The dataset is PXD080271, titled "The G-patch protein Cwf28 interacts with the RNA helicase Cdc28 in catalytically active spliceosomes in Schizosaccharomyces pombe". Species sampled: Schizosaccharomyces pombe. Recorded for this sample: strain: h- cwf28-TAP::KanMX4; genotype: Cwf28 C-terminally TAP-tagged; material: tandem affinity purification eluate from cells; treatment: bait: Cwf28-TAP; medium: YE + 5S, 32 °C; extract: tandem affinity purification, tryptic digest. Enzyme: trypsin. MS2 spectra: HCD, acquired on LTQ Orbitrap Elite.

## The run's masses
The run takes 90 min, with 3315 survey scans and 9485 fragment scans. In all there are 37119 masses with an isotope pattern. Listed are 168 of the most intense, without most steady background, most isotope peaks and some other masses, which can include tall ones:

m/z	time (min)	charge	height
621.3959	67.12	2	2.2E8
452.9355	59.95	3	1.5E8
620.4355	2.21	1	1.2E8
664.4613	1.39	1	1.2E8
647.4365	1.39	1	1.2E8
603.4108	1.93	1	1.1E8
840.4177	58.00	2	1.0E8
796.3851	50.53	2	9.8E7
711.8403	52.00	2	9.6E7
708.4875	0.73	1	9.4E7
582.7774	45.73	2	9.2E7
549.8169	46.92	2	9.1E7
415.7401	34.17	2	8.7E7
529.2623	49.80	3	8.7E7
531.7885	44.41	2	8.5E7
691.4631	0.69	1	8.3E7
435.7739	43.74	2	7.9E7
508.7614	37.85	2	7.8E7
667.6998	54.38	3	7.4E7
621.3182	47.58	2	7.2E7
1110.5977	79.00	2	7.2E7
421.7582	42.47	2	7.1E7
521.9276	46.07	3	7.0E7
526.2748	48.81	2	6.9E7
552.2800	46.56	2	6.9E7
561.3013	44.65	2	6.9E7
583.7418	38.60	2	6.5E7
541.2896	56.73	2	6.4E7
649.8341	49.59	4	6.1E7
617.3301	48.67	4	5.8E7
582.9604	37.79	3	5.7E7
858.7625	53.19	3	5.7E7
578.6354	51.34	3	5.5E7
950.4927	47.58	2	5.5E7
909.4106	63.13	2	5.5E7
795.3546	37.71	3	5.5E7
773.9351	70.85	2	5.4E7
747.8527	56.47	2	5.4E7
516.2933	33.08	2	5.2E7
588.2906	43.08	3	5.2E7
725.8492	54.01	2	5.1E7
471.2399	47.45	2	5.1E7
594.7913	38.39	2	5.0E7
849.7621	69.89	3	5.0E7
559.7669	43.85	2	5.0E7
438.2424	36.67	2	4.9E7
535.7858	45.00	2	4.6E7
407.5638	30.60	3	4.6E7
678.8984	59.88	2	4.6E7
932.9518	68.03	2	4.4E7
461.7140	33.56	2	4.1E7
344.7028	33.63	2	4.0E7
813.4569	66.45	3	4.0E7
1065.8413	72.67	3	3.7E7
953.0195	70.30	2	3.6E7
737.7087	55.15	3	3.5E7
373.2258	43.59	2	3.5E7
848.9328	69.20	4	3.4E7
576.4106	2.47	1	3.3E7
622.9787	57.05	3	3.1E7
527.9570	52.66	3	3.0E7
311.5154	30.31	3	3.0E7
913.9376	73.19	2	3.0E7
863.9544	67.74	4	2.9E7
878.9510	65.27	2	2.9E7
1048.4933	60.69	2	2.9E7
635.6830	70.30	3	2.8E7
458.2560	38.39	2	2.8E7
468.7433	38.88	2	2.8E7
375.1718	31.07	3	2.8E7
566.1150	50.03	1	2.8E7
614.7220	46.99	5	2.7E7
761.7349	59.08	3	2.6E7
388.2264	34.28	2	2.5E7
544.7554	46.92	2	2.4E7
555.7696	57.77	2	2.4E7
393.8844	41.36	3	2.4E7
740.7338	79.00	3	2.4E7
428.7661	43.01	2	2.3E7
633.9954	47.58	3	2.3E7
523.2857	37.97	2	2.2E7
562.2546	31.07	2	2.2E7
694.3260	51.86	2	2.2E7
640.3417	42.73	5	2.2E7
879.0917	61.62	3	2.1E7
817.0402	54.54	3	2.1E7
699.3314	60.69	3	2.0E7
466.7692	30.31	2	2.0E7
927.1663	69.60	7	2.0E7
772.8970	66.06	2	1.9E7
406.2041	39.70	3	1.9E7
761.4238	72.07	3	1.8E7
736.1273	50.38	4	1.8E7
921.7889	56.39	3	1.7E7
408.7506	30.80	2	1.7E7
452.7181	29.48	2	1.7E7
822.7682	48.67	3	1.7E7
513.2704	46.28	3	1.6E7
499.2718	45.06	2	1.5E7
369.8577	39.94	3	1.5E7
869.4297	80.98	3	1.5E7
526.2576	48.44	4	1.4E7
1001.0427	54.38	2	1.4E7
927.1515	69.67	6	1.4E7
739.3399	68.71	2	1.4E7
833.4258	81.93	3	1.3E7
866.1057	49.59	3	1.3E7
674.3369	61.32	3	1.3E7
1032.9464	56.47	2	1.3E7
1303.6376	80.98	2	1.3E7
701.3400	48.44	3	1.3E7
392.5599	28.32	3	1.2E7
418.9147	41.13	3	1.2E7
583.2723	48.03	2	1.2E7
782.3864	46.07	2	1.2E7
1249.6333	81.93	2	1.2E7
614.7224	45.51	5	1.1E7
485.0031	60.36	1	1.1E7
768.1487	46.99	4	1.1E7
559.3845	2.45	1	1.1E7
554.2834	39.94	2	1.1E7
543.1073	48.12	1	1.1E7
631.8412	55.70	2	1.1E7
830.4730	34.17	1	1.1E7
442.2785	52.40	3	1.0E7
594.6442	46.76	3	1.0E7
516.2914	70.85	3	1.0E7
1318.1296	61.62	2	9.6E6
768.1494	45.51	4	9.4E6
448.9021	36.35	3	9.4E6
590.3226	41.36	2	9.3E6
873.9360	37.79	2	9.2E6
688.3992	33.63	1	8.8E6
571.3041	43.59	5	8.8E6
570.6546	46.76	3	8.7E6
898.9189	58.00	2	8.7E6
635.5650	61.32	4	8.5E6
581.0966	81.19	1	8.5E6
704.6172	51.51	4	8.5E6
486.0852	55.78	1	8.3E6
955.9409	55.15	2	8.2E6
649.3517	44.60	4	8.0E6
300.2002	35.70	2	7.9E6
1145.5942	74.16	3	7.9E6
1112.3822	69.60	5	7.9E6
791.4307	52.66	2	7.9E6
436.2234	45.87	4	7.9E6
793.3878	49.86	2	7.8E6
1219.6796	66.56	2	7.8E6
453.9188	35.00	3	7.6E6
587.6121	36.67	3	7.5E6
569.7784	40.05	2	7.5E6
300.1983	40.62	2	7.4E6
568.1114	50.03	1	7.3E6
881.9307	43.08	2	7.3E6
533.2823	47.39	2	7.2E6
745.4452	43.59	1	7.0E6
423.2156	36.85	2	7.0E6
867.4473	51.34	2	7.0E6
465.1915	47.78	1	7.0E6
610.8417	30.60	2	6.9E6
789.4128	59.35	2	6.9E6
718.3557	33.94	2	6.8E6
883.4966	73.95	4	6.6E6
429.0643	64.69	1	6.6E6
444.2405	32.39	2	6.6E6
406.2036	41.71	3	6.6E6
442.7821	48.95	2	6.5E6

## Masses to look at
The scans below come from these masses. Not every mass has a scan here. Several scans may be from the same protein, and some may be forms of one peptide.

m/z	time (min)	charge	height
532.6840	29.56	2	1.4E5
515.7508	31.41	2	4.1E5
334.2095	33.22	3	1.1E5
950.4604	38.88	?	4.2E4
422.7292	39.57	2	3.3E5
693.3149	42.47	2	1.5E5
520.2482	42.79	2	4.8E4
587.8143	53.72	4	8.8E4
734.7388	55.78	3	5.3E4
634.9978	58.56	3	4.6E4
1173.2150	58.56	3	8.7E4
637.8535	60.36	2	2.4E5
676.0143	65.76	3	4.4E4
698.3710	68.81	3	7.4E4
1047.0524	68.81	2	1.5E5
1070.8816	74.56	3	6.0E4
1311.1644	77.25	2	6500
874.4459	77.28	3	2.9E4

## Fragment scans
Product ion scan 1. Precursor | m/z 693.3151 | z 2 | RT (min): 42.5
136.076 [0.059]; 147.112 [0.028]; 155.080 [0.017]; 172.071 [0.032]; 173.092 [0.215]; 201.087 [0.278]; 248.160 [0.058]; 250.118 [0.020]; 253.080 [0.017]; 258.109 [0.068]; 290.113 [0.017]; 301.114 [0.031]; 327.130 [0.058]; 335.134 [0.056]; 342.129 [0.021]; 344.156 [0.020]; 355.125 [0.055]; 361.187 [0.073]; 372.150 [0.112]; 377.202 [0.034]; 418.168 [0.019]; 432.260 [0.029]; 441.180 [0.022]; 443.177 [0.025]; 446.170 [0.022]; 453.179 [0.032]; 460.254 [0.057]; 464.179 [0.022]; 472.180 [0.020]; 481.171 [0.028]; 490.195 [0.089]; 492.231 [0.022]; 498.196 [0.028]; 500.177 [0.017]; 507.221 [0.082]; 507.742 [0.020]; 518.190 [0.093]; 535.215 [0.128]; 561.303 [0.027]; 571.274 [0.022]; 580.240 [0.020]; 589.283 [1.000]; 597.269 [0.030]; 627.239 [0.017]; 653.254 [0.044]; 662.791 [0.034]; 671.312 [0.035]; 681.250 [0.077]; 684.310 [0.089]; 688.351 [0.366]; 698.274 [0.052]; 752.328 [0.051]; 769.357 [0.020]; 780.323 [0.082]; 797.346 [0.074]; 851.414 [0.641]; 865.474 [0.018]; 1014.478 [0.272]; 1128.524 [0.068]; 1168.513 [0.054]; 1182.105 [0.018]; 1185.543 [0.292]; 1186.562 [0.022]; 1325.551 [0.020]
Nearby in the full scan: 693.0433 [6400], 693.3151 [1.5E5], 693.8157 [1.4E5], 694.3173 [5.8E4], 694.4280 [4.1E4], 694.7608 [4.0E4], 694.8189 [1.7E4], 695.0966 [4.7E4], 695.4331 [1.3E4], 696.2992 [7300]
Likeliest peptide: AEGNYYVPDETK - almost certain
From: Large ribosomal subunit protein uL30C (rpl701, O60143)
Fragment assignments:
136.076 [0.059] "immonium Y"; 147.112 [0.028] "y1"; 155.080 [0.017] "?"; 172.071 [0.032] "int GN"; 173.092 [0.215] "a2"; 201.087 [0.278] "b2"; 248.160 [0.058] "y2"; 250.118 [0.020] "?"; 253.080 [0.017] "?"; 258.109 [0.068] "b3"; 290.113 [0.017] "?"; 301.114 [0.031] "int EGN"; 327.130 [0.058] "?"; 335.134 [0.056] "int GNY"; 342.129 [0.021] "int PDE"; 344.156 [0.020] "a4"; 355.125 [0.055] "b4-NH3"; 361.187 [0.073] "?"; 372.150 [0.112] "b4"; 377.202 [0.034] "y3"; 418.168 [0.019] "?"; 432.260 [0.029] "?"; 441.180 [0.022] "?"; 443.177 [0.025] "int PDET"; 446.170 [0.022] "?"; 453.179 [0.032] "?"; 460.254 [0.057] "?"; 464.179 [0.022] "int EGNY"; 472.180 [0.020] "?"; 481.171 [0.028] "?"; 490.195 [0.089] "?"; 492.231 [0.022] "y4"; 498.196 [0.028] "int GNYY"; 500.177 [0.017] "?"; 507.221 [0.082] "a5"; 507.742 [0.020] "y8 2+"; 518.190 [0.093] "b5-NH3"; 535.215 [0.128] "b5"; 561.303 [0.027] "?"; 571.274 [0.022] "y5-H2O"; 580.240 [0.020] "?"; 589.283 [1.000] "y5"; 597.269 [0.030] "?"; 627.239 [0.017] "?"; 653.254 [0.044] "?"; 662.791 [0.034] "?"; 671.312 [0.035] "?"; 681.250 [0.077] "b6-NH3"; 684.310 [0.089] "precursor-H2O 2+"; 688.351 [0.366] "y6"; 698.274 [0.052] "b6"; 752.328 [0.051] "?"; 769.357 [0.020] "a7"; 780.323 [0.082] "b7-NH3"; 797.346 [0.074] "b7"; 851.414 [0.641] "y7"; 865.474 [0.018] "?"; 1014.478 [0.272] "y8"; 1128.524 [0.068] "y9"; 1168.513 [0.054] "y10-NH3"; 1182.105 [0.018] "?"; 1185.543 [0.292] "y10"; 1186.562 [0.022] "?"; 1325.551 [0.020] "?"

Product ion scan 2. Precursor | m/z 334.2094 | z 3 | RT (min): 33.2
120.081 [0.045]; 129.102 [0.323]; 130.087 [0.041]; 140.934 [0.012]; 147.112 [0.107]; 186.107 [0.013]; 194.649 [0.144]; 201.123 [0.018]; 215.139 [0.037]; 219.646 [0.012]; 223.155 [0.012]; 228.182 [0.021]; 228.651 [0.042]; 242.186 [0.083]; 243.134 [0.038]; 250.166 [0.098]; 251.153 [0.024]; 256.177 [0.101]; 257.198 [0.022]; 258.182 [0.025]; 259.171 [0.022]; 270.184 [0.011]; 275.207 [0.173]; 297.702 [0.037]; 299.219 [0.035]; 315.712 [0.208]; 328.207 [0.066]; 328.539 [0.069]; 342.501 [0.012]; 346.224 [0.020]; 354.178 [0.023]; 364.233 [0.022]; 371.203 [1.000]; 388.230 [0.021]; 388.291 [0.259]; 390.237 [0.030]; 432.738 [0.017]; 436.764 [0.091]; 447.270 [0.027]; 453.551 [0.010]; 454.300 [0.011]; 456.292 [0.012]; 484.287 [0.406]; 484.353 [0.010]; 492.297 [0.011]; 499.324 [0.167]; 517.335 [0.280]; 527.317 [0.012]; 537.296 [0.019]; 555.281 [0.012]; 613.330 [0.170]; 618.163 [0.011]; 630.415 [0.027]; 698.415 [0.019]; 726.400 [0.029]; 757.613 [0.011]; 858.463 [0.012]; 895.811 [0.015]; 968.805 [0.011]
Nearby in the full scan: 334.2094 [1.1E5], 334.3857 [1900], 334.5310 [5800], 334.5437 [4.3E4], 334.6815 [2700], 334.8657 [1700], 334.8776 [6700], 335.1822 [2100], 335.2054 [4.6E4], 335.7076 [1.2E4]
Likeliest peptide: RVDIELKK - almost certain
From: Large ribosomal subunit protein uL6B (rpl902, O74905)
Fragment assignments:
120.081 [0.045] "b2-NH3 2+"; 129.102 [0.323] "y1-H2O"; 130.087 [0.041] "y1-NH3"; 140.934 [0.012] "?"; 147.112 [0.107] "y1"; 186.107 [0.013] "b3 2+"; 194.649 [0.144] "y3 2+"; 201.123 [0.018] "?"; 215.139 [0.037] "int IE-CO"; 219.646 [0.012] "?"; 223.155 [0.012] "?"; 228.182 [0.021] "a2"; 228.651 [0.042] "?"; 242.186 [0.083] "int LK"; 243.134 [0.038] "int IE"; 250.166 [0.098] "y4-H2O 2+"; 251.153 [0.024] "?"; 256.177 [0.101] "b2"; 257.198 [0.022] "y2-H2O"; 258.182 [0.025] "y2-NH3"; 259.171 [0.022] "y4 2+"; 270.184 [0.011] "?"; 275.207 [0.173] "y2"; 297.702 [0.037] "?"; 299.219 [0.035] "?"; 315.712 [0.208] "y5 2+"; 328.207 [0.066] "precursor-H2O 3+"; 328.539 [0.069] "precursor-H2O 3+ M+1"; 342.501 [0.012] "?"; 346.224 [0.020] "?"; 354.178 [0.023] "b3-NH3"; 364.233 [0.022] "?"; 371.203 [1.000] "b3"; 388.230 [0.021] "?"; 388.291 [0.259] "y3"; 390.237 [0.030] "?"; 432.738 [0.017] "?"; 436.764 [0.091] "?"; 447.270 [0.027] "?"; 453.551 [0.010] "?"; 454.300 [0.011] "?"; 456.292 [0.012] "a4"; 484.287 [0.406] "b4"; 484.353 [0.010] "?"; 492.297 [0.011] "?"; 499.324 [0.167] "y4-H2O"; 517.335 [0.280] "y4"; 527.317 [0.012] "?"; 537.296 [0.019] "?"; 555.281 [0.012] "?"; 613.330 [0.170] "b5"; 618.163 [0.011] "?"; 630.415 [0.027] "y5"; 698.415 [0.019] "?"; 726.400 [0.029] "?"; 757.613 [0.011] "?"; 858.463 [0.012] "?"; 895.811 [0.015] "?"; 968.805 [0.011] "?"

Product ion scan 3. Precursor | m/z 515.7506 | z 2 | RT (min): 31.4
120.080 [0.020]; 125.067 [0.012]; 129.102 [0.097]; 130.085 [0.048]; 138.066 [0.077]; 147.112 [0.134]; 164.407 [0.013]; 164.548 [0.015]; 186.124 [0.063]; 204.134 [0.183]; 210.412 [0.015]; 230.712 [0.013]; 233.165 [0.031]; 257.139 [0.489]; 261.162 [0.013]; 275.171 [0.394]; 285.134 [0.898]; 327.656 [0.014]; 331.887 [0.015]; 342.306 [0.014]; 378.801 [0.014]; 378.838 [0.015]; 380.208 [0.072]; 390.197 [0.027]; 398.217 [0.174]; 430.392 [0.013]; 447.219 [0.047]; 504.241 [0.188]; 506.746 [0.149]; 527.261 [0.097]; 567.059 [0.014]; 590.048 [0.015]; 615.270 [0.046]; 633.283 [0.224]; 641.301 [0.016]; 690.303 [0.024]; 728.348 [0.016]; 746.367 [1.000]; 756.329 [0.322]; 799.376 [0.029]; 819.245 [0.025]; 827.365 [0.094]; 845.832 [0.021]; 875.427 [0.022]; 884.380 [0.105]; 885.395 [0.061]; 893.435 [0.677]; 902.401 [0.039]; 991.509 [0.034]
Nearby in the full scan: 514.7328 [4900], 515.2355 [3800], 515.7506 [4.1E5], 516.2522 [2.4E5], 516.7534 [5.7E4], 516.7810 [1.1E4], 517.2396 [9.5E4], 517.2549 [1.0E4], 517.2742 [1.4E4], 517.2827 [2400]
Likeliest peptide: HFIEGGDAGK - almost certain
From: Large ribosomal subunit protein uL30C (rpl701, O60143) (or a close relative)
Fragment assignments:
120.080 [0.020] "immonium F"; 125.067 [0.012] "?"; 129.102 [0.097] "y1-H2O"; 130.085 [0.048] "y1-NH3"; 138.066 [0.077] "?"; 147.112 [0.134] "y1"; 164.407 [0.013] "?"; 164.548 [0.015] "?"; 186.124 [0.063] "y2-H2O"; 204.134 [0.183] "y2"; 210.412 [0.015] "?"; 230.712 [0.013] "?"; 233.165 [0.031] "?"; 257.139 [0.489] "a2"; 261.162 [0.013] "?"; 275.171 [0.394] "y3"; 285.134 [0.898] "b2"; 327.656 [0.014] "?"; 331.887 [0.015] "?"; 342.306 [0.014] "?"; 378.801 [0.014] "?"; 378.838 [0.015] "?"; 380.208 [0.072] "b3-H2O"; 390.197 [0.027] "y4"; 398.217 [0.174] "b3"; 430.392 [0.013] "?"; 447.219 [0.047] "y5"; 504.241 [0.188] "y6"; 506.746 [0.149] "precursor-H2O 2+"; 527.261 [0.097] "b4"; 567.059 [0.014] "?"; 590.048 [0.015] "?"; 615.270 [0.046] "y7-H2O"; 633.283 [0.224] "y7"; 641.301 [0.016] "b6"; 690.303 [0.024] "?"; 728.348 [0.016] "?"; 746.367 [1.000] "y8"; 756.329 [0.322] "b7"; 799.376 [0.029] "a8"; 819.245 [0.025] "?"; 827.365 [0.094] "b8"; 845.832 [0.021] "?"; 875.427 [0.022] "y9-H2O"; 884.380 [0.105] "b9"; 885.395 [0.061] "?"; 893.435 [0.677] "y9"; 902.401 [0.039] "?"; 991.509 [0.034] "?"

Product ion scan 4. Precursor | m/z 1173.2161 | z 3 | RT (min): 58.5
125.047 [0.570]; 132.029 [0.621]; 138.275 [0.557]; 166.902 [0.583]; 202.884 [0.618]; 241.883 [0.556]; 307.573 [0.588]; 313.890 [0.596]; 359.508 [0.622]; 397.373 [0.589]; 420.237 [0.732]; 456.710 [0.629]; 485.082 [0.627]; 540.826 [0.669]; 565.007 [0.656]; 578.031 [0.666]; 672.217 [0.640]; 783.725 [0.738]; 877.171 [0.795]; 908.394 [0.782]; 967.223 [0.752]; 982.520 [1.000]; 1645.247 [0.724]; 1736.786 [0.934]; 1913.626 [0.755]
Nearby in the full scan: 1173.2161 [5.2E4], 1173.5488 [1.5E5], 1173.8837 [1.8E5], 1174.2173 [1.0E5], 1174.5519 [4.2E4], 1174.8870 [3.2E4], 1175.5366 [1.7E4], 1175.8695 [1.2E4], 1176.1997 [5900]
Likeliest peptide: no reliable match

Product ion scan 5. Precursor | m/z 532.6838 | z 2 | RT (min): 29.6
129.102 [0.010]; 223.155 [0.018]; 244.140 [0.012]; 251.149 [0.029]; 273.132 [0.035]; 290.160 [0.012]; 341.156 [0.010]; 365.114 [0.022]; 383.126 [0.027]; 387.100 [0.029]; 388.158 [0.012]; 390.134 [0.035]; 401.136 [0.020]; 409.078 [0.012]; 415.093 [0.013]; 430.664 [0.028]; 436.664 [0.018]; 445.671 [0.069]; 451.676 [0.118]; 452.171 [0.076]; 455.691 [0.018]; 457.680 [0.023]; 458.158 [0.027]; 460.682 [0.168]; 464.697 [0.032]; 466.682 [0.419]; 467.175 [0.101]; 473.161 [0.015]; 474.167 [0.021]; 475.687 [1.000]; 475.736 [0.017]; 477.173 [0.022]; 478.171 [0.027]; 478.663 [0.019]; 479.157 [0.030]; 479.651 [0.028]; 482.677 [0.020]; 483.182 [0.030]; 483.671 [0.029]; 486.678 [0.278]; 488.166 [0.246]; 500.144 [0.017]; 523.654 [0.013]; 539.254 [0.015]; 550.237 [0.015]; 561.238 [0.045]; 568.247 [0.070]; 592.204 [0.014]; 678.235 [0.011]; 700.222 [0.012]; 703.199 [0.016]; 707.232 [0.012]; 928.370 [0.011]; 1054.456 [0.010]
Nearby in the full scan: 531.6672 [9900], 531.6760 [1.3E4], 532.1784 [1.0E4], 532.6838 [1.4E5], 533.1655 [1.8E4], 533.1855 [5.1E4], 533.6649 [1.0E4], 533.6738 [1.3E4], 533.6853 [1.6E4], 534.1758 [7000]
Likeliest peptide: none found

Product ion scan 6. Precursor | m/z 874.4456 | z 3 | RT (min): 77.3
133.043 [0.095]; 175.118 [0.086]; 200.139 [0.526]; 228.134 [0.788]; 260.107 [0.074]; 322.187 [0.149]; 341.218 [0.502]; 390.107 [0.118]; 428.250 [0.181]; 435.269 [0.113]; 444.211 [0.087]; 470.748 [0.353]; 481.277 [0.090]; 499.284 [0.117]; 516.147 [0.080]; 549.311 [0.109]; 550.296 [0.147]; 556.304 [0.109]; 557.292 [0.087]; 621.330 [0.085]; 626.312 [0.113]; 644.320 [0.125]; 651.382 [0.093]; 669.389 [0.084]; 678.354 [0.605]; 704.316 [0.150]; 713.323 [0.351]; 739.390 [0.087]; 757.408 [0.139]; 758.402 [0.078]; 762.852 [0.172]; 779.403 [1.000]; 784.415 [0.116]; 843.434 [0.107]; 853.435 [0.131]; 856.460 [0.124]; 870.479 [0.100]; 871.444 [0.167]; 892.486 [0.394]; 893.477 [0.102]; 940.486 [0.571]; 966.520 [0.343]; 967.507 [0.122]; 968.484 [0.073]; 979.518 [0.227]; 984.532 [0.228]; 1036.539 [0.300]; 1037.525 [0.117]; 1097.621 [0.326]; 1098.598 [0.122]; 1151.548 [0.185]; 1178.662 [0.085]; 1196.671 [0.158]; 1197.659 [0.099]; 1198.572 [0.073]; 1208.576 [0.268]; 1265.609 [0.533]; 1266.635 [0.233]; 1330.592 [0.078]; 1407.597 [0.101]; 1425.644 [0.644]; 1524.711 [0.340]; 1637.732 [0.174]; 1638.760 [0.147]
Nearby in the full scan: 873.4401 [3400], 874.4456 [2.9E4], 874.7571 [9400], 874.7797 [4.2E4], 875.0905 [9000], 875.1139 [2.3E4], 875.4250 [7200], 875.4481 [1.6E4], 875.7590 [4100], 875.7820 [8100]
Likeliest peptide: NLISAGIDSIIVC[Carbamidomethyl]GGDGSLTGADIFR - almost certain
From: ATP-dependent 6-phosphofructokinase (pfk1, O42938)
Fragment assignments:
133.043 [0.095] "immonium C(cam)"; 175.118 [0.086] "y1"; 200.139 [0.526] "a2"; 228.134 [0.788] "b2"; 260.107 [0.074] "int VC[Carbamidomethyl]"; 322.187 [0.149] "y2"; 341.218 [0.502] "b3"; 390.107 [0.118] "int C[Carbamidomethyl]GGD"; 428.250 [0.181] "b4"; 435.269 [0.113] "y3"; 444.211 [0.087] "?"; 470.748 [0.353] "?"; 481.277 [0.090] "b5-H2O"; 499.284 [0.117] "b5"; 516.147 [0.080] "?"; 549.311 [0.109] "?"; 550.296 [0.147] "y4"; 556.304 [0.109] "b6"; 557.292 [0.087] "?"; 621.330 [0.085] "y5"; 626.312 [0.113] "?"; 644.320 [0.125] "?"; 651.382 [0.093] "b7-H2O"; 669.389 [0.084] "b7"; 678.354 [0.605] "y6"; 704.316 [0.150] "y14-H2O 2+"; 713.323 [0.351] "y14 2+"; 739.390 [0.087] "?"; 757.408 [0.139] "?"; 758.402 [0.078] "?"; 762.852 [0.172] "y15 2+"; 779.403 [1.000] "y7"; 784.415 [0.116] "b8"; 843.434 [0.107] "?"; 853.435 [0.131] "b9-H2O"; 856.460 [0.124] "?"; 870.479 [0.100] "?"; 871.444 [0.167] "b9"; 892.486 [0.394] "y8"; 893.477 [0.102] "?"; 940.486 [0.571] "?"; 966.520 [0.343] "b10-H2O"; 967.507 [0.122] "b10-NH3"; 968.484 [0.073] "?"; 979.518 [0.227] "y9"; 984.532 [0.228] "b10"; 1036.539 [0.300] "y10"; 1037.525 [0.117] "?"; 1097.621 [0.326] "b11"; 1098.598 [0.122] "?"; 1151.548 [0.185] "y11"; 1178.662 [0.085] "b12-H2O"; 1196.671 [0.158] "b12"; 1197.659 [0.099] "?"; 1198.572 [0.073] "?"; 1208.576 [0.268] "y12"; 1265.609 [0.533] "y13"; 1266.635 [0.233] "?"; 1330.592 [0.078] "?"; 1407.597 [0.101] "?"; 1425.644 [0.644] "y14"; 1524.711 [0.340] "y15"; 1637.732 [0.174] "?"; 1638.760 [0.147] "?"

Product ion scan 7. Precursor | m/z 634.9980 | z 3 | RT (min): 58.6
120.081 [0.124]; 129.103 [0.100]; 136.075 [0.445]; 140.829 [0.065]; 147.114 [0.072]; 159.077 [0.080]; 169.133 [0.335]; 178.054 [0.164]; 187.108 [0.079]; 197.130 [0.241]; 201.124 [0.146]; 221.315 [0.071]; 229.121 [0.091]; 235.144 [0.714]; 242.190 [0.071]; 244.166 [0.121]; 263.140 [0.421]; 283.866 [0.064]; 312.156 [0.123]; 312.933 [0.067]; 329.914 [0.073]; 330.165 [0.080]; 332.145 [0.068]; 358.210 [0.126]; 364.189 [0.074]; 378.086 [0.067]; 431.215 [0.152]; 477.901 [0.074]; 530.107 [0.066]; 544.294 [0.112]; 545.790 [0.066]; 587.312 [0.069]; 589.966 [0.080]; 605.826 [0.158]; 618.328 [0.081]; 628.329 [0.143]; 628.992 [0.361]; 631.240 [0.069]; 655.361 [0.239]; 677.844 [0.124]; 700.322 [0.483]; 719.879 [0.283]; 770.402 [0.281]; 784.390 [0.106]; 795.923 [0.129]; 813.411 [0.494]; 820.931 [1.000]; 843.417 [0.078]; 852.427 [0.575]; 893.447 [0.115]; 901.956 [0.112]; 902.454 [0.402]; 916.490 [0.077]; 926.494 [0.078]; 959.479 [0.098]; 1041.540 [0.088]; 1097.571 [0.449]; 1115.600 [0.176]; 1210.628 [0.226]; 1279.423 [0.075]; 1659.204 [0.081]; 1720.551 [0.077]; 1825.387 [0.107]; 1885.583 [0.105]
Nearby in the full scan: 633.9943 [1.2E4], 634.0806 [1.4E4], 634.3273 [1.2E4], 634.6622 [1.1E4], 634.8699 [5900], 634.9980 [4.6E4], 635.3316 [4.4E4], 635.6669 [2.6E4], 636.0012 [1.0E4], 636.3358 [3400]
Likeliest peptide: VYTTEVIGNIISEEAHK - almost certain
From: ATP-dependent 6-phosphofructokinase (pfk1, O42938)
Fragment assignments:
120.081 [0.124] "?"; 129.103 [0.100] "y1-H2O"; 136.075 [0.445] "immonium Y"; 140.829 [0.065] "?"; 147.114 [0.072] "y1"; 159.077 [0.080] "?"; 169.133 [0.335] "?"; 178.054 [0.164] "?"; 187.108 [0.079] "?"; 197.130 [0.241] "?"; 201.124 [0.146] "int IS"; 221.315 [0.071] "?"; 229.121 [0.091] "?"; 235.144 [0.714] "a2"; 242.190 [0.071] "?"; 244.166 [0.121] "?"; 263.140 [0.421] "b2"; 283.866 [0.064] "?"; 312.156 [0.123] "int TEV-H2O"; 312.933 [0.067] "?"; 329.914 [0.073] "?"; 330.165 [0.080] "int TEV"; 332.145 [0.068] "int TTE"; 358.210 [0.126] "?"; 364.189 [0.074] "b3"; 378.086 [0.067] "?"; 431.215 [0.152] "int TTEV"; 477.901 [0.074] "?"; 530.107 [0.066] "?"; 544.294 [0.112] "?"; 545.790 [0.066] "?"; 587.312 [0.069] "?"; 589.966 [0.080] "?"; 605.826 [0.158] "y11 2+"; 618.328 [0.081] "?"; 628.329 [0.143] "?"; 628.992 [0.361] "precursor-H2O 3+"; 631.240 [0.069] "?"; 655.361 [0.239] "y12 2+"; 677.844 [0.124] "?"; 700.322 [0.483] "y6"; 719.879 [0.283] "y13 2+"; 770.402 [0.281] "y14 2+"; 784.390 [0.106] "?"; 795.923 [0.129] "?"; 813.411 [0.494] "y7"; 820.931 [1.000] "y15 2+"; 843.417 [0.078] "?"; 852.427 [0.575] "?"; 893.447 [0.115] "y16-H2O 2+"; 901.956 [0.112] "?"; 902.454 [0.402] "y16 2+"; 916.490 [0.077] "?"; 926.494 [0.078] "y8"; 959.479 [0.098] "b9-H2O"; 1041.540 [0.088] "?"; 1097.571 [0.449] "y10"; 1115.600 [0.176] "?"; 1210.628 [0.226] "y11"; 1279.423 [0.075] "?"; 1659.204 [0.081] "?"; 1720.551 [0.077] "?"; 1825.387 [0.107] "?"; 1885.583 [0.105] "?"

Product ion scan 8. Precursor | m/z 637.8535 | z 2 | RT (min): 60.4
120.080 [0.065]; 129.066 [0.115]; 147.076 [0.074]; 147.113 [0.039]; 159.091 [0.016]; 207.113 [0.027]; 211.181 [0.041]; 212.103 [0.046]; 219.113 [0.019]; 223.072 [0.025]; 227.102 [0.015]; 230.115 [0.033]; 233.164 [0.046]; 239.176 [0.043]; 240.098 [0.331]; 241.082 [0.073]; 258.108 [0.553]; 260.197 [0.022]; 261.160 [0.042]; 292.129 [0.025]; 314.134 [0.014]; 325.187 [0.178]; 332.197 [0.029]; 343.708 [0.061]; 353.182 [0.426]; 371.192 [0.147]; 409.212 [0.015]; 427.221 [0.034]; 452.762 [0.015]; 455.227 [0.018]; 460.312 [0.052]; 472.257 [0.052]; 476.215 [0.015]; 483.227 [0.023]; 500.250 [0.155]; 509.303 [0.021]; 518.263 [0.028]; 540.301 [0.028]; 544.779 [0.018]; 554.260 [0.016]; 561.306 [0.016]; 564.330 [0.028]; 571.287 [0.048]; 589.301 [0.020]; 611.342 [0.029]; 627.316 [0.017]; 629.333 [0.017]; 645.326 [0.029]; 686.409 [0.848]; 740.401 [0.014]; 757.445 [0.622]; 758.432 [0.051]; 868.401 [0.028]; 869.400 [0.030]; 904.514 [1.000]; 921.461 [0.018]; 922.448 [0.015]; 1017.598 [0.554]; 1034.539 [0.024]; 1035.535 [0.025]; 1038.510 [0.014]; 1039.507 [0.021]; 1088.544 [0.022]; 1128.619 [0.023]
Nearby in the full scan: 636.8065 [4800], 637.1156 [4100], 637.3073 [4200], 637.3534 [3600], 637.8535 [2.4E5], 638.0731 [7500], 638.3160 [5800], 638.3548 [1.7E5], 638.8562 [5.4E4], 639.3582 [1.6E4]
Likeliest peptide: EQIFAPESLLK - almost certain
From: Large ribosomal subunit protein uL30C (rpl701, O60143)
Fragment assignments:
120.080 [0.065] "immonium F"; 129.066 [0.115] "?"; 147.076 [0.074] "?"; 147.113 [0.039] "y1"; 159.091 [0.016] "?"; 207.113 [0.027] "?"; 211.181 [0.041] "?"; 212.103 [0.046] "?"; 219.113 [0.019] "int FA"; 223.072 [0.025] "?"; 227.102 [0.015] "int PE"; 230.115 [0.033] "a2"; 233.164 [0.046] "int IF-CO"; 239.176 [0.043] "?"; 240.098 [0.331] "b2-H2O"; 241.082 [0.073] "b2-NH3"; 258.108 [0.553] "b2"; 260.197 [0.022] "y2"; 261.160 [0.042] "int IF"; 292.129 [0.025] "?"; 314.134 [0.014] "int PES"; 325.187 [0.178] "?"; 332.197 [0.029] "int IFA"; 343.708 [0.061] "y6 2+"; 353.182 [0.426] "b3-H2O"; 371.192 [0.147] "b3"; 409.212 [0.015] "?"; 427.221 [0.034] "int PESL"; 452.762 [0.015] "y8 2+"; 455.227 [0.018] "?"; 460.312 [0.052] "y4"; 472.257 [0.052] "?"; 476.215 [0.015] "?"; 483.227 [0.023] "?"; 500.250 [0.155] "b4-H2O"; 509.303 [0.021] "y9 2+"; 518.263 [0.028] "b4"; 540.301 [0.028] "int PESLL"; 544.779 [0.018] "?"; 554.260 [0.016] "?"; 561.306 [0.016] "a5"; 564.330 [0.028] "y10-H2O 2+"; 571.287 [0.048] "b5-H2O"; 589.301 [0.020] "b5"; 611.342 [0.029] "?"; 627.316 [0.017] "?"; 629.333 [0.017] "?"; 645.326 [0.029] "?"; 686.409 [0.848] "y6"; 740.401 [0.014] "?"; 757.445 [0.622] "y7"; 758.432 [0.051] "?"; 868.401 [0.028] "?"; 869.400 [0.030] "?"; 904.514 [1.000] "y8"; 921.461 [0.018] "?"; 922.448 [0.015] "?"; 1017.598 [0.554] "y9"; 1034.539 [0.024] "?"; 1035.535 [0.025] "?"; 1038.510 [0.014] "?"; 1039.507 [0.021] "?"; 1088.544 [0.022] "?"; 1128.619 [0.023] "?"

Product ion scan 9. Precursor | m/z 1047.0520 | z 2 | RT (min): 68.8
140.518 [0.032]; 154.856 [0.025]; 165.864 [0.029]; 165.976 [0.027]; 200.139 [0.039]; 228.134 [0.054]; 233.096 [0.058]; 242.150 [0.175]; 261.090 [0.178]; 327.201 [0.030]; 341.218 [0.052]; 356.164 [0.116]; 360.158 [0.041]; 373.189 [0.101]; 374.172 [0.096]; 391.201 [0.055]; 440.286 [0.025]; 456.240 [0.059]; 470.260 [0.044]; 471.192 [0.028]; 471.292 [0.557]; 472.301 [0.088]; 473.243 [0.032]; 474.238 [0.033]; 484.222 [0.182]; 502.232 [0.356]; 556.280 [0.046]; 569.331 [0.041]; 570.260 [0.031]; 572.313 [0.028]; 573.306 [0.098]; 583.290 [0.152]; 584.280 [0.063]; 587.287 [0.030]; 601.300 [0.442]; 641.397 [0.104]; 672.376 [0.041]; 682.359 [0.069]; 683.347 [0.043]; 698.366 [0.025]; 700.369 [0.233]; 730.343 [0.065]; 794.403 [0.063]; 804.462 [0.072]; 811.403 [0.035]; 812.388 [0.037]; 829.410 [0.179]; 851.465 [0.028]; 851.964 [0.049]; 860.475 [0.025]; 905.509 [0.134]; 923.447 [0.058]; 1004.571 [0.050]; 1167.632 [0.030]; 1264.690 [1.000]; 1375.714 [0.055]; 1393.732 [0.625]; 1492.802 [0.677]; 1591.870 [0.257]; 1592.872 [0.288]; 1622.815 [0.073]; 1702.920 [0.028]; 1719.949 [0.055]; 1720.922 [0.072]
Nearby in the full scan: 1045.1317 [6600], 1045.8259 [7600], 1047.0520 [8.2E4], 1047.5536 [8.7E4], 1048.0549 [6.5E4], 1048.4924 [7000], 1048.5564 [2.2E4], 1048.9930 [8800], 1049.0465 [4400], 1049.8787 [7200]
Likeliest peptide: EMLQVVEPYVTYGIPNLK - almost certain
From: Large ribosomal subunit protein uL30C (rpl701, O60143)
Fragment assignments:
140.518 [0.032] "?"; 154.856 [0.025] "?"; 165.864 [0.029] "?"; 165.976 [0.027] "?"; 200.139 [0.039] "int QV-CO"; 228.134 [0.054] "int QV"; 233.096 [0.058] "a2"; 242.150 [0.175] "int LQ"; 261.090 [0.178] "b2"; 327.201 [0.030] "int QVV"; 341.218 [0.052] "int LQV"; 356.164 [0.116] "b3-H2O"; 360.158 [0.041] "?"; 373.189 [0.101] "int MLQ"; 374.172 [0.096] "b3"; 391.201 [0.055] "?"; 440.286 [0.025] "int LQVV"; 456.240 [0.059] "?"; 470.260 [0.044] "?"; 471.192 [0.028] "?"; 471.292 [0.557] "y4"; 472.301 [0.088] "?"; 473.243 [0.032] "?"; 474.238 [0.033] "a4"; 484.222 [0.182] "b4-H2O"; 502.232 [0.356] "b4"; 556.280 [0.046] "?"; 569.331 [0.041] "?"; 570.260 [0.031] "?"; 572.313 [0.028] "?"; 573.306 [0.098] "a5"; 583.290 [0.152] "b5-H2O"; 584.280 [0.063] "?"; 587.287 [0.030] "?"; 601.300 [0.442] "b5"; 641.397 [0.104] "y6"; 672.376 [0.041] "a6"; 682.359 [0.069] "b6-H2O"; 683.347 [0.043] "b6-NH3"; 698.366 [0.025] "?"; 700.369 [0.233] "b6"; 730.343 [0.065] "?"; 794.403 [0.063] "?"; 804.462 [0.072] "y7"; 811.403 [0.035] "b7-H2O"; 812.388 [0.037] "b7-NH3"; 829.410 [0.179] "b7"; 851.465 [0.028] "y15-H2O 2+"; 851.964 [0.049] "y15-H2O 2+ M+1"; 860.475 [0.025] "y15 2+"; 905.509 [0.134] "y8"; 923.447 [0.058] "?"; 1004.571 [0.050] "y9"; 1167.632 [0.030] "y10"; 1264.690 [1.000] "y11"; 1375.714 [0.055] "y12-H2O"; 1393.732 [0.625] "y12"; 1492.802 [0.677] "y13"; 1591.870 [0.257] "y14"; 1592.872 [0.288] "y14 M+1"; 1622.815 [0.073] "b14"; 1702.920 [0.028] "?"; 1719.949 [0.055] "?"; 1720.922 [0.072] "?"

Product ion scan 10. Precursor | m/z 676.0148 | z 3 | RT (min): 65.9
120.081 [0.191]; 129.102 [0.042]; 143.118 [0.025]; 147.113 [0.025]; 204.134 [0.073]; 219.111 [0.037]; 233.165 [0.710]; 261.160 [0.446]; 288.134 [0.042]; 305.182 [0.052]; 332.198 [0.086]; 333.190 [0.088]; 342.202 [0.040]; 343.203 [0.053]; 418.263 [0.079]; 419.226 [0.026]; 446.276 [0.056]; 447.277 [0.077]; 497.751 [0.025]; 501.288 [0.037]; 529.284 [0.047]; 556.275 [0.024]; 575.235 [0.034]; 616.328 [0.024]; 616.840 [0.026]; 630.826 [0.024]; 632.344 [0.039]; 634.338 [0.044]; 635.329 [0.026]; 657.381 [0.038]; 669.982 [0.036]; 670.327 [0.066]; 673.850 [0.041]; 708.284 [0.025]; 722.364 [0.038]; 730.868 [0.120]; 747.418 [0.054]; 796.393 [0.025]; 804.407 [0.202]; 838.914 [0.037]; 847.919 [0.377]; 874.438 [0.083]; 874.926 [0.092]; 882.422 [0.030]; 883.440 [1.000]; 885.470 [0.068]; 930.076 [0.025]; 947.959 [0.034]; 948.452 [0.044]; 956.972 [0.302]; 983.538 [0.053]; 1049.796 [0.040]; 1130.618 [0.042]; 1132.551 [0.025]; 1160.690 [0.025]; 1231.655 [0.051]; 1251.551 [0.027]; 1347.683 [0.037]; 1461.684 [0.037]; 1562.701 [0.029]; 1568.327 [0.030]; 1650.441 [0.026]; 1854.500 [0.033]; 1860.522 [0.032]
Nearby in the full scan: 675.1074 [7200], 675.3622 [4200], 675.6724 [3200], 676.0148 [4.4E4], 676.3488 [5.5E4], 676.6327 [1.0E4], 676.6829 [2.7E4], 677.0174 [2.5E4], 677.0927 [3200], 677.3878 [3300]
Likeliest peptide: unassigned

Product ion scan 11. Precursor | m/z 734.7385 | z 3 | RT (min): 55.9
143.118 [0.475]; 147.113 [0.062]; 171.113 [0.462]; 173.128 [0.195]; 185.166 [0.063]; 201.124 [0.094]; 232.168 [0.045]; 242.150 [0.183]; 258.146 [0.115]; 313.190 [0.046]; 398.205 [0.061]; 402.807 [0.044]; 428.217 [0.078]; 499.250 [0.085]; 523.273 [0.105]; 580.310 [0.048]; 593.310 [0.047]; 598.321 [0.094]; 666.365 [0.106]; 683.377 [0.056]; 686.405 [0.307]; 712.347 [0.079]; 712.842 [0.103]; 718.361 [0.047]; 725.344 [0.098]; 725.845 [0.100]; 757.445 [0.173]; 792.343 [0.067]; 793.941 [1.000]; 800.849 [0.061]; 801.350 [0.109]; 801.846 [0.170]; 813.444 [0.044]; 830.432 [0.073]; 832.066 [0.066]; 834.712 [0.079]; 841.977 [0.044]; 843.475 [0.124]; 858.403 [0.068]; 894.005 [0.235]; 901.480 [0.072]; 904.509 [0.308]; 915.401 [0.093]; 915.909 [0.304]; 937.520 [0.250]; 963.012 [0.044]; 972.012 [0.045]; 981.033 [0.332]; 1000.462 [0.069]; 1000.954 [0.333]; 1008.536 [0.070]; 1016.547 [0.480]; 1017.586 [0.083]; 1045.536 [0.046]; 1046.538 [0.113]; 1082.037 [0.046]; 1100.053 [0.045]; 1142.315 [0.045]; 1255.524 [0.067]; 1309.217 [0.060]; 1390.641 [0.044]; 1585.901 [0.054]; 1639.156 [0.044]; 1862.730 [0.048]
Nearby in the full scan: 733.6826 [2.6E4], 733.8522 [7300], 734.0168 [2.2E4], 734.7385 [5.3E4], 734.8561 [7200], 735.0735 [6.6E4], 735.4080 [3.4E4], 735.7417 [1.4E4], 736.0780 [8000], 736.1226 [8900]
Compared with scan 8, the neutral mass is about 927.50 Da heavier. Shared peaks include scan 8's y1, y6, y7, y8 and y9.
Likeliest peptide: AVASSTVPSKEQIFAPESLLK - almost certain
From: Large ribosomal subunit protein uL30C (rpl701, O60143)
Fragment assignments:
143.118 [0.475] "a2"; 147.113 [0.062] "y1"; 171.113 [0.462] "b2"; 173.128 [0.195] "int TV-CO"; 185.166 [0.063] "?"; 201.124 [0.094] "int TV"; 232.168 [0.045] "?"; 242.150 [0.183] "b3"; 258.146 [0.115] "int KE"; 313.190 [0.046] "int PSK"; 398.205 [0.061] "b5-H2O"; 402.807 [0.044] "?"; 428.217 [0.078] "?"; 499.250 [0.085] "b6-H2O"; 523.273 [0.105] "?"; 580.310 [0.048] "?"; 593.310 [0.047] "b12 2+"; 598.321 [0.094] "b7-H2O"; 666.365 [0.106] "?"; 683.377 [0.056] "int PSKEQI"; 686.405 [0.307] "y6"; 712.347 [0.079] "?"; 712.842 [0.103] "?"; 718.361 [0.047] "?"; 725.344 [0.098] "?"; 725.845 [0.100] "?"; 757.445 [0.173] "y7"; 792.343 [0.067] "?"; 793.941 [1.000] "y14 2+"; 800.849 [0.061] "?"; 801.350 [0.109] "?"; 801.846 [0.170] "?"; 813.444 [0.044] "?"; 830.432 [0.073] "?"; 832.066 [0.066] "?"; 834.712 [0.079] "?"; 841.977 [0.044] "?"; 843.475 [0.124] "y15 2+"; 858.403 [0.068] "?"; 894.005 [0.235] "y16 2+"; 901.480 [0.072] "?"; 904.509 [0.308] "y8"; 915.401 [0.093] "?"; 915.909 [0.304] "?"; 937.520 [0.250] "y17 2+"; 963.012 [0.044] "b19-H2O 2+"; 972.012 [0.045] "b19 2+"; 981.033 [0.332] "y18 2+"; 1000.462 [0.069] "?"; 1000.954 [0.333] "?"; 1008.536 [0.070] "?"; 1016.547 [0.480] "y19 2+"; 1017.586 [0.083] "y9"; 1045.536 [0.046] "?"; 1046.538 [0.113] "?"; 1082.037 [0.046] "?"; 1100.053 [0.045] "?"; 1142.315 [0.045] "?"; 1255.524 [0.067] "?"; 1309.217 [0.060] "?"; 1390.641 [0.044] "?"; 1585.901 [0.054] "?"; 1639.156 [0.044] "?"; 1862.730 [0.048] "?"

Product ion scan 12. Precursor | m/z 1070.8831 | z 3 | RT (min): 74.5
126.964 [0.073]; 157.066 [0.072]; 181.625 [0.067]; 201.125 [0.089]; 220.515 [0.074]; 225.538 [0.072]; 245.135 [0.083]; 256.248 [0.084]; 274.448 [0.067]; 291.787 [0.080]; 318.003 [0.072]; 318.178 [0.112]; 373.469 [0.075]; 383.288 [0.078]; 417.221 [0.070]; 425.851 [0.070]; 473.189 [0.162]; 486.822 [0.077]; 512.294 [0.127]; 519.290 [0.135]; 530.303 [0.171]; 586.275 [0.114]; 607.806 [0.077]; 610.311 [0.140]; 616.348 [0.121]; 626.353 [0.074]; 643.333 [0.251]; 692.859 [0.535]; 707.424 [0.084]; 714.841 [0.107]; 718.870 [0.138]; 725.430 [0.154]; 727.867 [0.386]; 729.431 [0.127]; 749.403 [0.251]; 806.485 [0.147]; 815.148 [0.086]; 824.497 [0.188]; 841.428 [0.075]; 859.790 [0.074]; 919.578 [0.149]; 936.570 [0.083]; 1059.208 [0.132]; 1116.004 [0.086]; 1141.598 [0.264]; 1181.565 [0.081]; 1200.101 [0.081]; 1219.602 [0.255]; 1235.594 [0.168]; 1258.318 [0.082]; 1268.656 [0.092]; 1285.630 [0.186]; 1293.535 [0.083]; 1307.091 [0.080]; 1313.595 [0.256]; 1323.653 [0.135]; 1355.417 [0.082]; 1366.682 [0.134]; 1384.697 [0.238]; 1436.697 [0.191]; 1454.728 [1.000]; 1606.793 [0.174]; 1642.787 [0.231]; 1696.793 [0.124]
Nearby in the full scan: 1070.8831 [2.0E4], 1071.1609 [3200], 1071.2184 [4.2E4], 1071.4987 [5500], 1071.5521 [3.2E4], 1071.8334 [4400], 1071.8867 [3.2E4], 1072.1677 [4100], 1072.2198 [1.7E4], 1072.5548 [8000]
Likeliest peptide: MLATLQGVDAVDAVLASTPDTPSPMIAINGNK - highly likely
From: ATP-dependent 6-phosphofructokinase (pfk1, O42938)
Fragment assignments:
126.964 [0.073] "?"; 157.066 [0.072] "?"; 181.625 [0.067] "?"; 201.125 [0.089] "?"; 220.515 [0.074] "?"; 225.538 [0.072] "?"; 245.135 [0.083] "b2"; 256.248 [0.084] "?"; 274.448 [0.067] "?"; 291.787 [0.080] "?"; 318.003 [0.072] "?"; 318.178 [0.112] "y3"; 373.469 [0.075] "?"; 383.288 [0.078] "?"; 417.221 [0.070] "b4"; 425.851 [0.070] "?"; 473.189 [0.162] "?"; 486.822 [0.077] "?"; 512.294 [0.127] "b5-H2O"; 519.290 [0.135] "?"; 530.303 [0.171] "b5"; 586.275 [0.114] "?"; 607.806 [0.077] "?"; 610.311 [0.140] "?"; 616.348 [0.121] "y6"; 626.353 [0.074] "?"; 643.333 [0.251] "?"; 692.859 [0.535] "?"; 707.424 [0.084] "?"; 714.841 [0.107] "?"; 718.870 [0.138] "y14-H2O 2+"; 725.430 [0.154] "?"; 727.867 [0.386] "y14 2+"; 729.431 [0.127] "y7"; 749.403 [0.251] "?"; 806.485 [0.147] "?"; 815.148 [0.086] "?"; 824.497 [0.188] "?"; 841.428 [0.075] "?"; 859.790 [0.074] "?"; 919.578 [0.149] "?"; 936.570 [0.083] "?"; 1059.208 [0.132] "?"; 1116.004 [0.086] "?"; 1141.598 [0.264] "y11"; 1181.565 [0.081] "?"; 1200.101 [0.081] "?"; 1219.602 [0.255] "?"; 1235.594 [0.168] "?"; 1258.318 [0.082] "?"; 1268.656 [0.092] "y26-NH3 2+"; 1285.630 [0.186] "b13"; 1293.535 [0.083] "?"; 1307.091 [0.080] "?"; 1313.595 [0.256] "?"; 1323.653 [0.135] "?"; 1355.417 [0.082] "?"; 1366.682 [0.134] "b14-H2O"; 1384.697 [0.238] "b14"; 1436.697 [0.191] "y14-H2O"; 1454.728 [1.000] "y14"; 1606.793 [0.174] "?"; 1642.787 [0.231] "y16"; 1696.793 [0.124] "y17-NH3"

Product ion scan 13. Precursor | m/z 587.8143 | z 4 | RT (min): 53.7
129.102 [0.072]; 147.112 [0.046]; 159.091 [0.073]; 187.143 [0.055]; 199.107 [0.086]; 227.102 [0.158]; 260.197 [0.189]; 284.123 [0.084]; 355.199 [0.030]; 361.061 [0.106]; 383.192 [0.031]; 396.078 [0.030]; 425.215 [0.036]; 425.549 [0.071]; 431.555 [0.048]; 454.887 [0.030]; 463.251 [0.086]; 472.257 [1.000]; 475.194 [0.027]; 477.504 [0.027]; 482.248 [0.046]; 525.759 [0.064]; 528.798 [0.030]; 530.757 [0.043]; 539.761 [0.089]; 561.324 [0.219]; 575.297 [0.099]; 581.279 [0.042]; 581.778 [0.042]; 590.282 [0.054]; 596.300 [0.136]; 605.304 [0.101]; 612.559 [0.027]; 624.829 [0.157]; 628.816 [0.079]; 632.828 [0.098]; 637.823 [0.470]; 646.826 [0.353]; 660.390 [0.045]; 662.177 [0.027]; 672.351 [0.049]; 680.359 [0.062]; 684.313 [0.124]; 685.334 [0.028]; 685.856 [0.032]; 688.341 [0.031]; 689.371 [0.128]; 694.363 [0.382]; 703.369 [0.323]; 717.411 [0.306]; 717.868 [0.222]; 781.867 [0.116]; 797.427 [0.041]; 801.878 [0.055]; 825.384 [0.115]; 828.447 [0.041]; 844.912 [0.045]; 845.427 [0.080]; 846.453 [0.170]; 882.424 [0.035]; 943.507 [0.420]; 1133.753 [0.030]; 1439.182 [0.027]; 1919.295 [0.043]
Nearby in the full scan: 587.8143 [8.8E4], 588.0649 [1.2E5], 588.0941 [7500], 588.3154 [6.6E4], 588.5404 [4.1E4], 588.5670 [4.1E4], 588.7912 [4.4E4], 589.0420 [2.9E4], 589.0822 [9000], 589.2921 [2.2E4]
Likeliest peptide: GRDIYKDETLTIPEGVSVDIK - almost certain
From: Large ribosomal subunit protein uL6B (rpl902, O74905)
Fragment assignments:
129.102 [0.072] "y1-H2O"; 147.112 [0.046] "y1"; 159.091 [0.073] "?"; 187.143 [0.055] "?"; 199.107 [0.086] "int PE-CO"; 227.102 [0.158] "int PE"; 260.197 [0.189] "y2"; 284.123 [0.084] "int PEG"; 355.199 [0.030] "?"; 361.061 [0.106] "?"; 383.192 [0.031] "int PEGV"; 396.078 [0.030] "?"; 425.215 [0.036] "b4-NH3"; 425.549 [0.071] "?"; 431.555 [0.048] "b11 3+"; 454.887 [0.030] "?"; 463.251 [0.086] "y9-H2O 2+"; 472.257 [1.000] "y9 2+"; 475.194 [0.027] "?"; 477.504 [0.027] "?"; 482.248 [0.046] "?"; 525.759 [0.064] "?"; 528.798 [0.030] "y10 2+"; 530.757 [0.043] "b9-H2O 2+"; 539.761 [0.089] "b9 2+"; 561.324 [0.219] "y5"; 575.297 [0.099] "?"; 581.279 [0.042] "?"; 581.778 [0.042] "?"; 590.282 [0.054] "?"; 596.300 [0.136] "b10 2+"; 605.304 [0.101] "b5"; 612.559 [0.027] "?"; 624.829 [0.157] "?"; 628.816 [0.079] "?"; 632.828 [0.098] "?"; 637.823 [0.470] "b11-H2O 2+"; 646.826 [0.353] "b11 2+"; 660.390 [0.045] "y6"; 662.177 [0.027] "?"; 672.351 [0.049] "?"; 680.359 [0.062] "?"; 684.313 [0.124] "?"; 685.334 [0.028] "?"; 685.856 [0.032] "?"; 688.341 [0.031] "?"; 689.371 [0.128] "?"; 694.363 [0.382] "b12-H2O 2+"; 703.369 [0.323] "b12 2+"; 717.411 [0.306] "y7"; 717.868 [0.222] "?"; 781.867 [0.116] "?"; 797.427 [0.041] "?"; 801.878 [0.055] "?"; 825.384 [0.115] "?"; 828.447 [0.041] "y8-H2O"; 844.912 [0.045] "?"; 845.427 [0.080] "?"; 846.453 [0.170] "y8"; 882.424 [0.035] "?"; 943.507 [0.420] "y9"; 1133.753 [0.030] "?"; 1439.182 [0.027] "?"; 1919.295 [0.043] "?"

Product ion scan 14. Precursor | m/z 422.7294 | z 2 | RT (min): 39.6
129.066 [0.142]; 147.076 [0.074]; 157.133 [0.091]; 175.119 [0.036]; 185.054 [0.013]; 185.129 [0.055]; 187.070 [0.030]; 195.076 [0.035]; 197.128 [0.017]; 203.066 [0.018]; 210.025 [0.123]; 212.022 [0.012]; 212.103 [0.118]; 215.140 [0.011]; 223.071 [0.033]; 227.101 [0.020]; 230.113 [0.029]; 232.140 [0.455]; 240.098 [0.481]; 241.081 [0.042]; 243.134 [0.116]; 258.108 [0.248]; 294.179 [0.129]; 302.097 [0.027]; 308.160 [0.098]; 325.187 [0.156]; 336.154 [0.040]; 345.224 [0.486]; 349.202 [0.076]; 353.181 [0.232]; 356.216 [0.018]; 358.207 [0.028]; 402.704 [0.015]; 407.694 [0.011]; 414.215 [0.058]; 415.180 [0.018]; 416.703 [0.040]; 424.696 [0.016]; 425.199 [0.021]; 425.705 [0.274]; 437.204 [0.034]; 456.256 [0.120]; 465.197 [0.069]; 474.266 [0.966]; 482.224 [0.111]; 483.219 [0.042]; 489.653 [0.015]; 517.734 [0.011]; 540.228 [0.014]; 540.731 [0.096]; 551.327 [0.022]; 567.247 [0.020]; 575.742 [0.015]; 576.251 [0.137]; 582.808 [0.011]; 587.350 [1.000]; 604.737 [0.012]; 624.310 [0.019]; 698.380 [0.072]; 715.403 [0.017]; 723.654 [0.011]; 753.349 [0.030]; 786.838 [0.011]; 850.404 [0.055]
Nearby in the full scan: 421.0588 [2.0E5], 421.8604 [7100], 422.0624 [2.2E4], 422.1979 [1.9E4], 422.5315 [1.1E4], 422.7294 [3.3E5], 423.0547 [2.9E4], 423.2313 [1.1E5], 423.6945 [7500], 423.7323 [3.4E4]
Likeliest peptide: EQIELGR - almost certain
From: Large ribosomal subunit protein uL30C (rpl701, O60143)
Fragment assignments:
129.066 [0.142] "?"; 147.076 [0.074] "?"; 157.133 [0.091] "?"; 175.119 [0.036] "y1"; 185.054 [0.013] "?"; 185.129 [0.055] "?"; 187.070 [0.030] "?"; 195.076 [0.035] "?"; 197.128 [0.017] "?"; 203.066 [0.018] "?"; 210.025 [0.123] "?"; 212.022 [0.012] "?"; 212.103 [0.118] "?"; 215.140 [0.011] "int IE-CO"; 223.071 [0.033] "?"; 227.101 [0.020] "?"; 230.113 [0.029] "a2"; 232.140 [0.455] "y2"; 240.098 [0.481] "b2-H2O"; 241.081 [0.042] "b2-NH3"; 243.134 [0.116] "int IE"; 258.108 [0.248] "b2"; 294.179 [0.129] "y5 2+"; 302.097 [0.027] "?"; 308.160 [0.098] "?"; 325.187 [0.156] "?"; 336.154 [0.040] "?"; 345.224 [0.486] "y3"; 349.202 [0.076] "y6-H2O 2+"; 353.181 [0.232] "b3-H2O"; 356.216 [0.018] "int IEL"; 358.207 [0.028] "y6 2+"; 402.704 [0.015] "?"; 407.694 [0.011] "?"; 414.215 [0.058] "precursor-NH3 2+"; 415.180 [0.018] "?"; 416.703 [0.040] "?"; 424.696 [0.016] "?"; 425.199 [0.021] "?"; 425.705 [0.274] "?"; 437.204 [0.034] "?"; 456.256 [0.120] "y4-H2O"; 465.197 [0.069] "?"; 474.266 [0.966] "y4"; 482.224 [0.111] "b4-H2O"; 483.219 [0.042] "?"; 489.653 [0.015] "?"; 517.734 [0.011] "?"; 540.228 [0.014] "?"; 540.731 [0.096] "?"; 551.327 [0.022] "?"; 567.247 [0.020] "?"; 575.742 [0.015] "?"; 576.251 [0.137] "?"; 582.808 [0.011] "?"; 587.350 [1.000] "y5"; 604.737 [0.012] "?"; 624.310 [0.019] "?"; 698.380 [0.072] "y6-NH3"; 715.403 [0.017] "y6"; 723.654 [0.011] "?"; 753.349 [0.030] "?"; 786.838 [0.011] "?"; 850.404 [0.055] "?"

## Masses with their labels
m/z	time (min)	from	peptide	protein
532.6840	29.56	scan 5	unlabelled	-
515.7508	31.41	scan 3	HFIEGGDAGK	rpl701 (or a close relative)
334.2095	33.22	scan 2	RVDIELKK	rpl902
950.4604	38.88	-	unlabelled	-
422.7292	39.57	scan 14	EQIELGR	rpl701
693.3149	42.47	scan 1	AEGNYYVPDETK	rpl701
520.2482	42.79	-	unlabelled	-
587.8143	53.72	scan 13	GRDIYKDETLTIPEGVSVDIK	rpl902
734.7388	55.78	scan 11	AVASSTVPSKEQIFAPESLLK	rpl701
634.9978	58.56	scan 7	VYTTEVIGNIISEEAHK	pfk1
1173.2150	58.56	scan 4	unlabelled	-
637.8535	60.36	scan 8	EQIFAPESLLK	rpl701
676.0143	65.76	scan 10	unlabelled	-
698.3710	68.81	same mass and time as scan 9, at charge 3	EMLQVVEPYVTYGIPNLK	rpl701
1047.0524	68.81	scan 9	EMLQVVEPYVTYGIPNLK	rpl701
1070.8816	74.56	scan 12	MLATLQGVDAVDAVLASTPDTPSPMIAINGNK	pfk1
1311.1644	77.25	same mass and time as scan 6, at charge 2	NLISAGIDSIIVC[Carbamidomethyl]GGDGSLTGADIFR	pfk1
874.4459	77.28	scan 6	NLISAGIDSIIVC[Carbamidomethyl]GGDGSLTGADIFR	pfk1

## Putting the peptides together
- Scans 1, 3, 8, 9, 11 and 14: 6 peptides of Large ribosomal subunit protein uL30C (rpl701, O60143). These scans cover residues 2-22, 69-75, 79-90, 133-150 and 229-238 of its 251 residues. 1 of the peptides could also come from a close relative.
- Scans 2 and 13: 2 peptides of Large ribosomal subunit protein uL6B (rpl902, O74905). These scans cover residues 2-22 and 41-48 of its 189 residues.
- Scans 6, 7 and 12: 3 peptides of ATP-dependent 6-phosphofructokinase (pfk1, O42938). These scans cover residues 283-308, 491-522 and 822-838 of its 942 residues.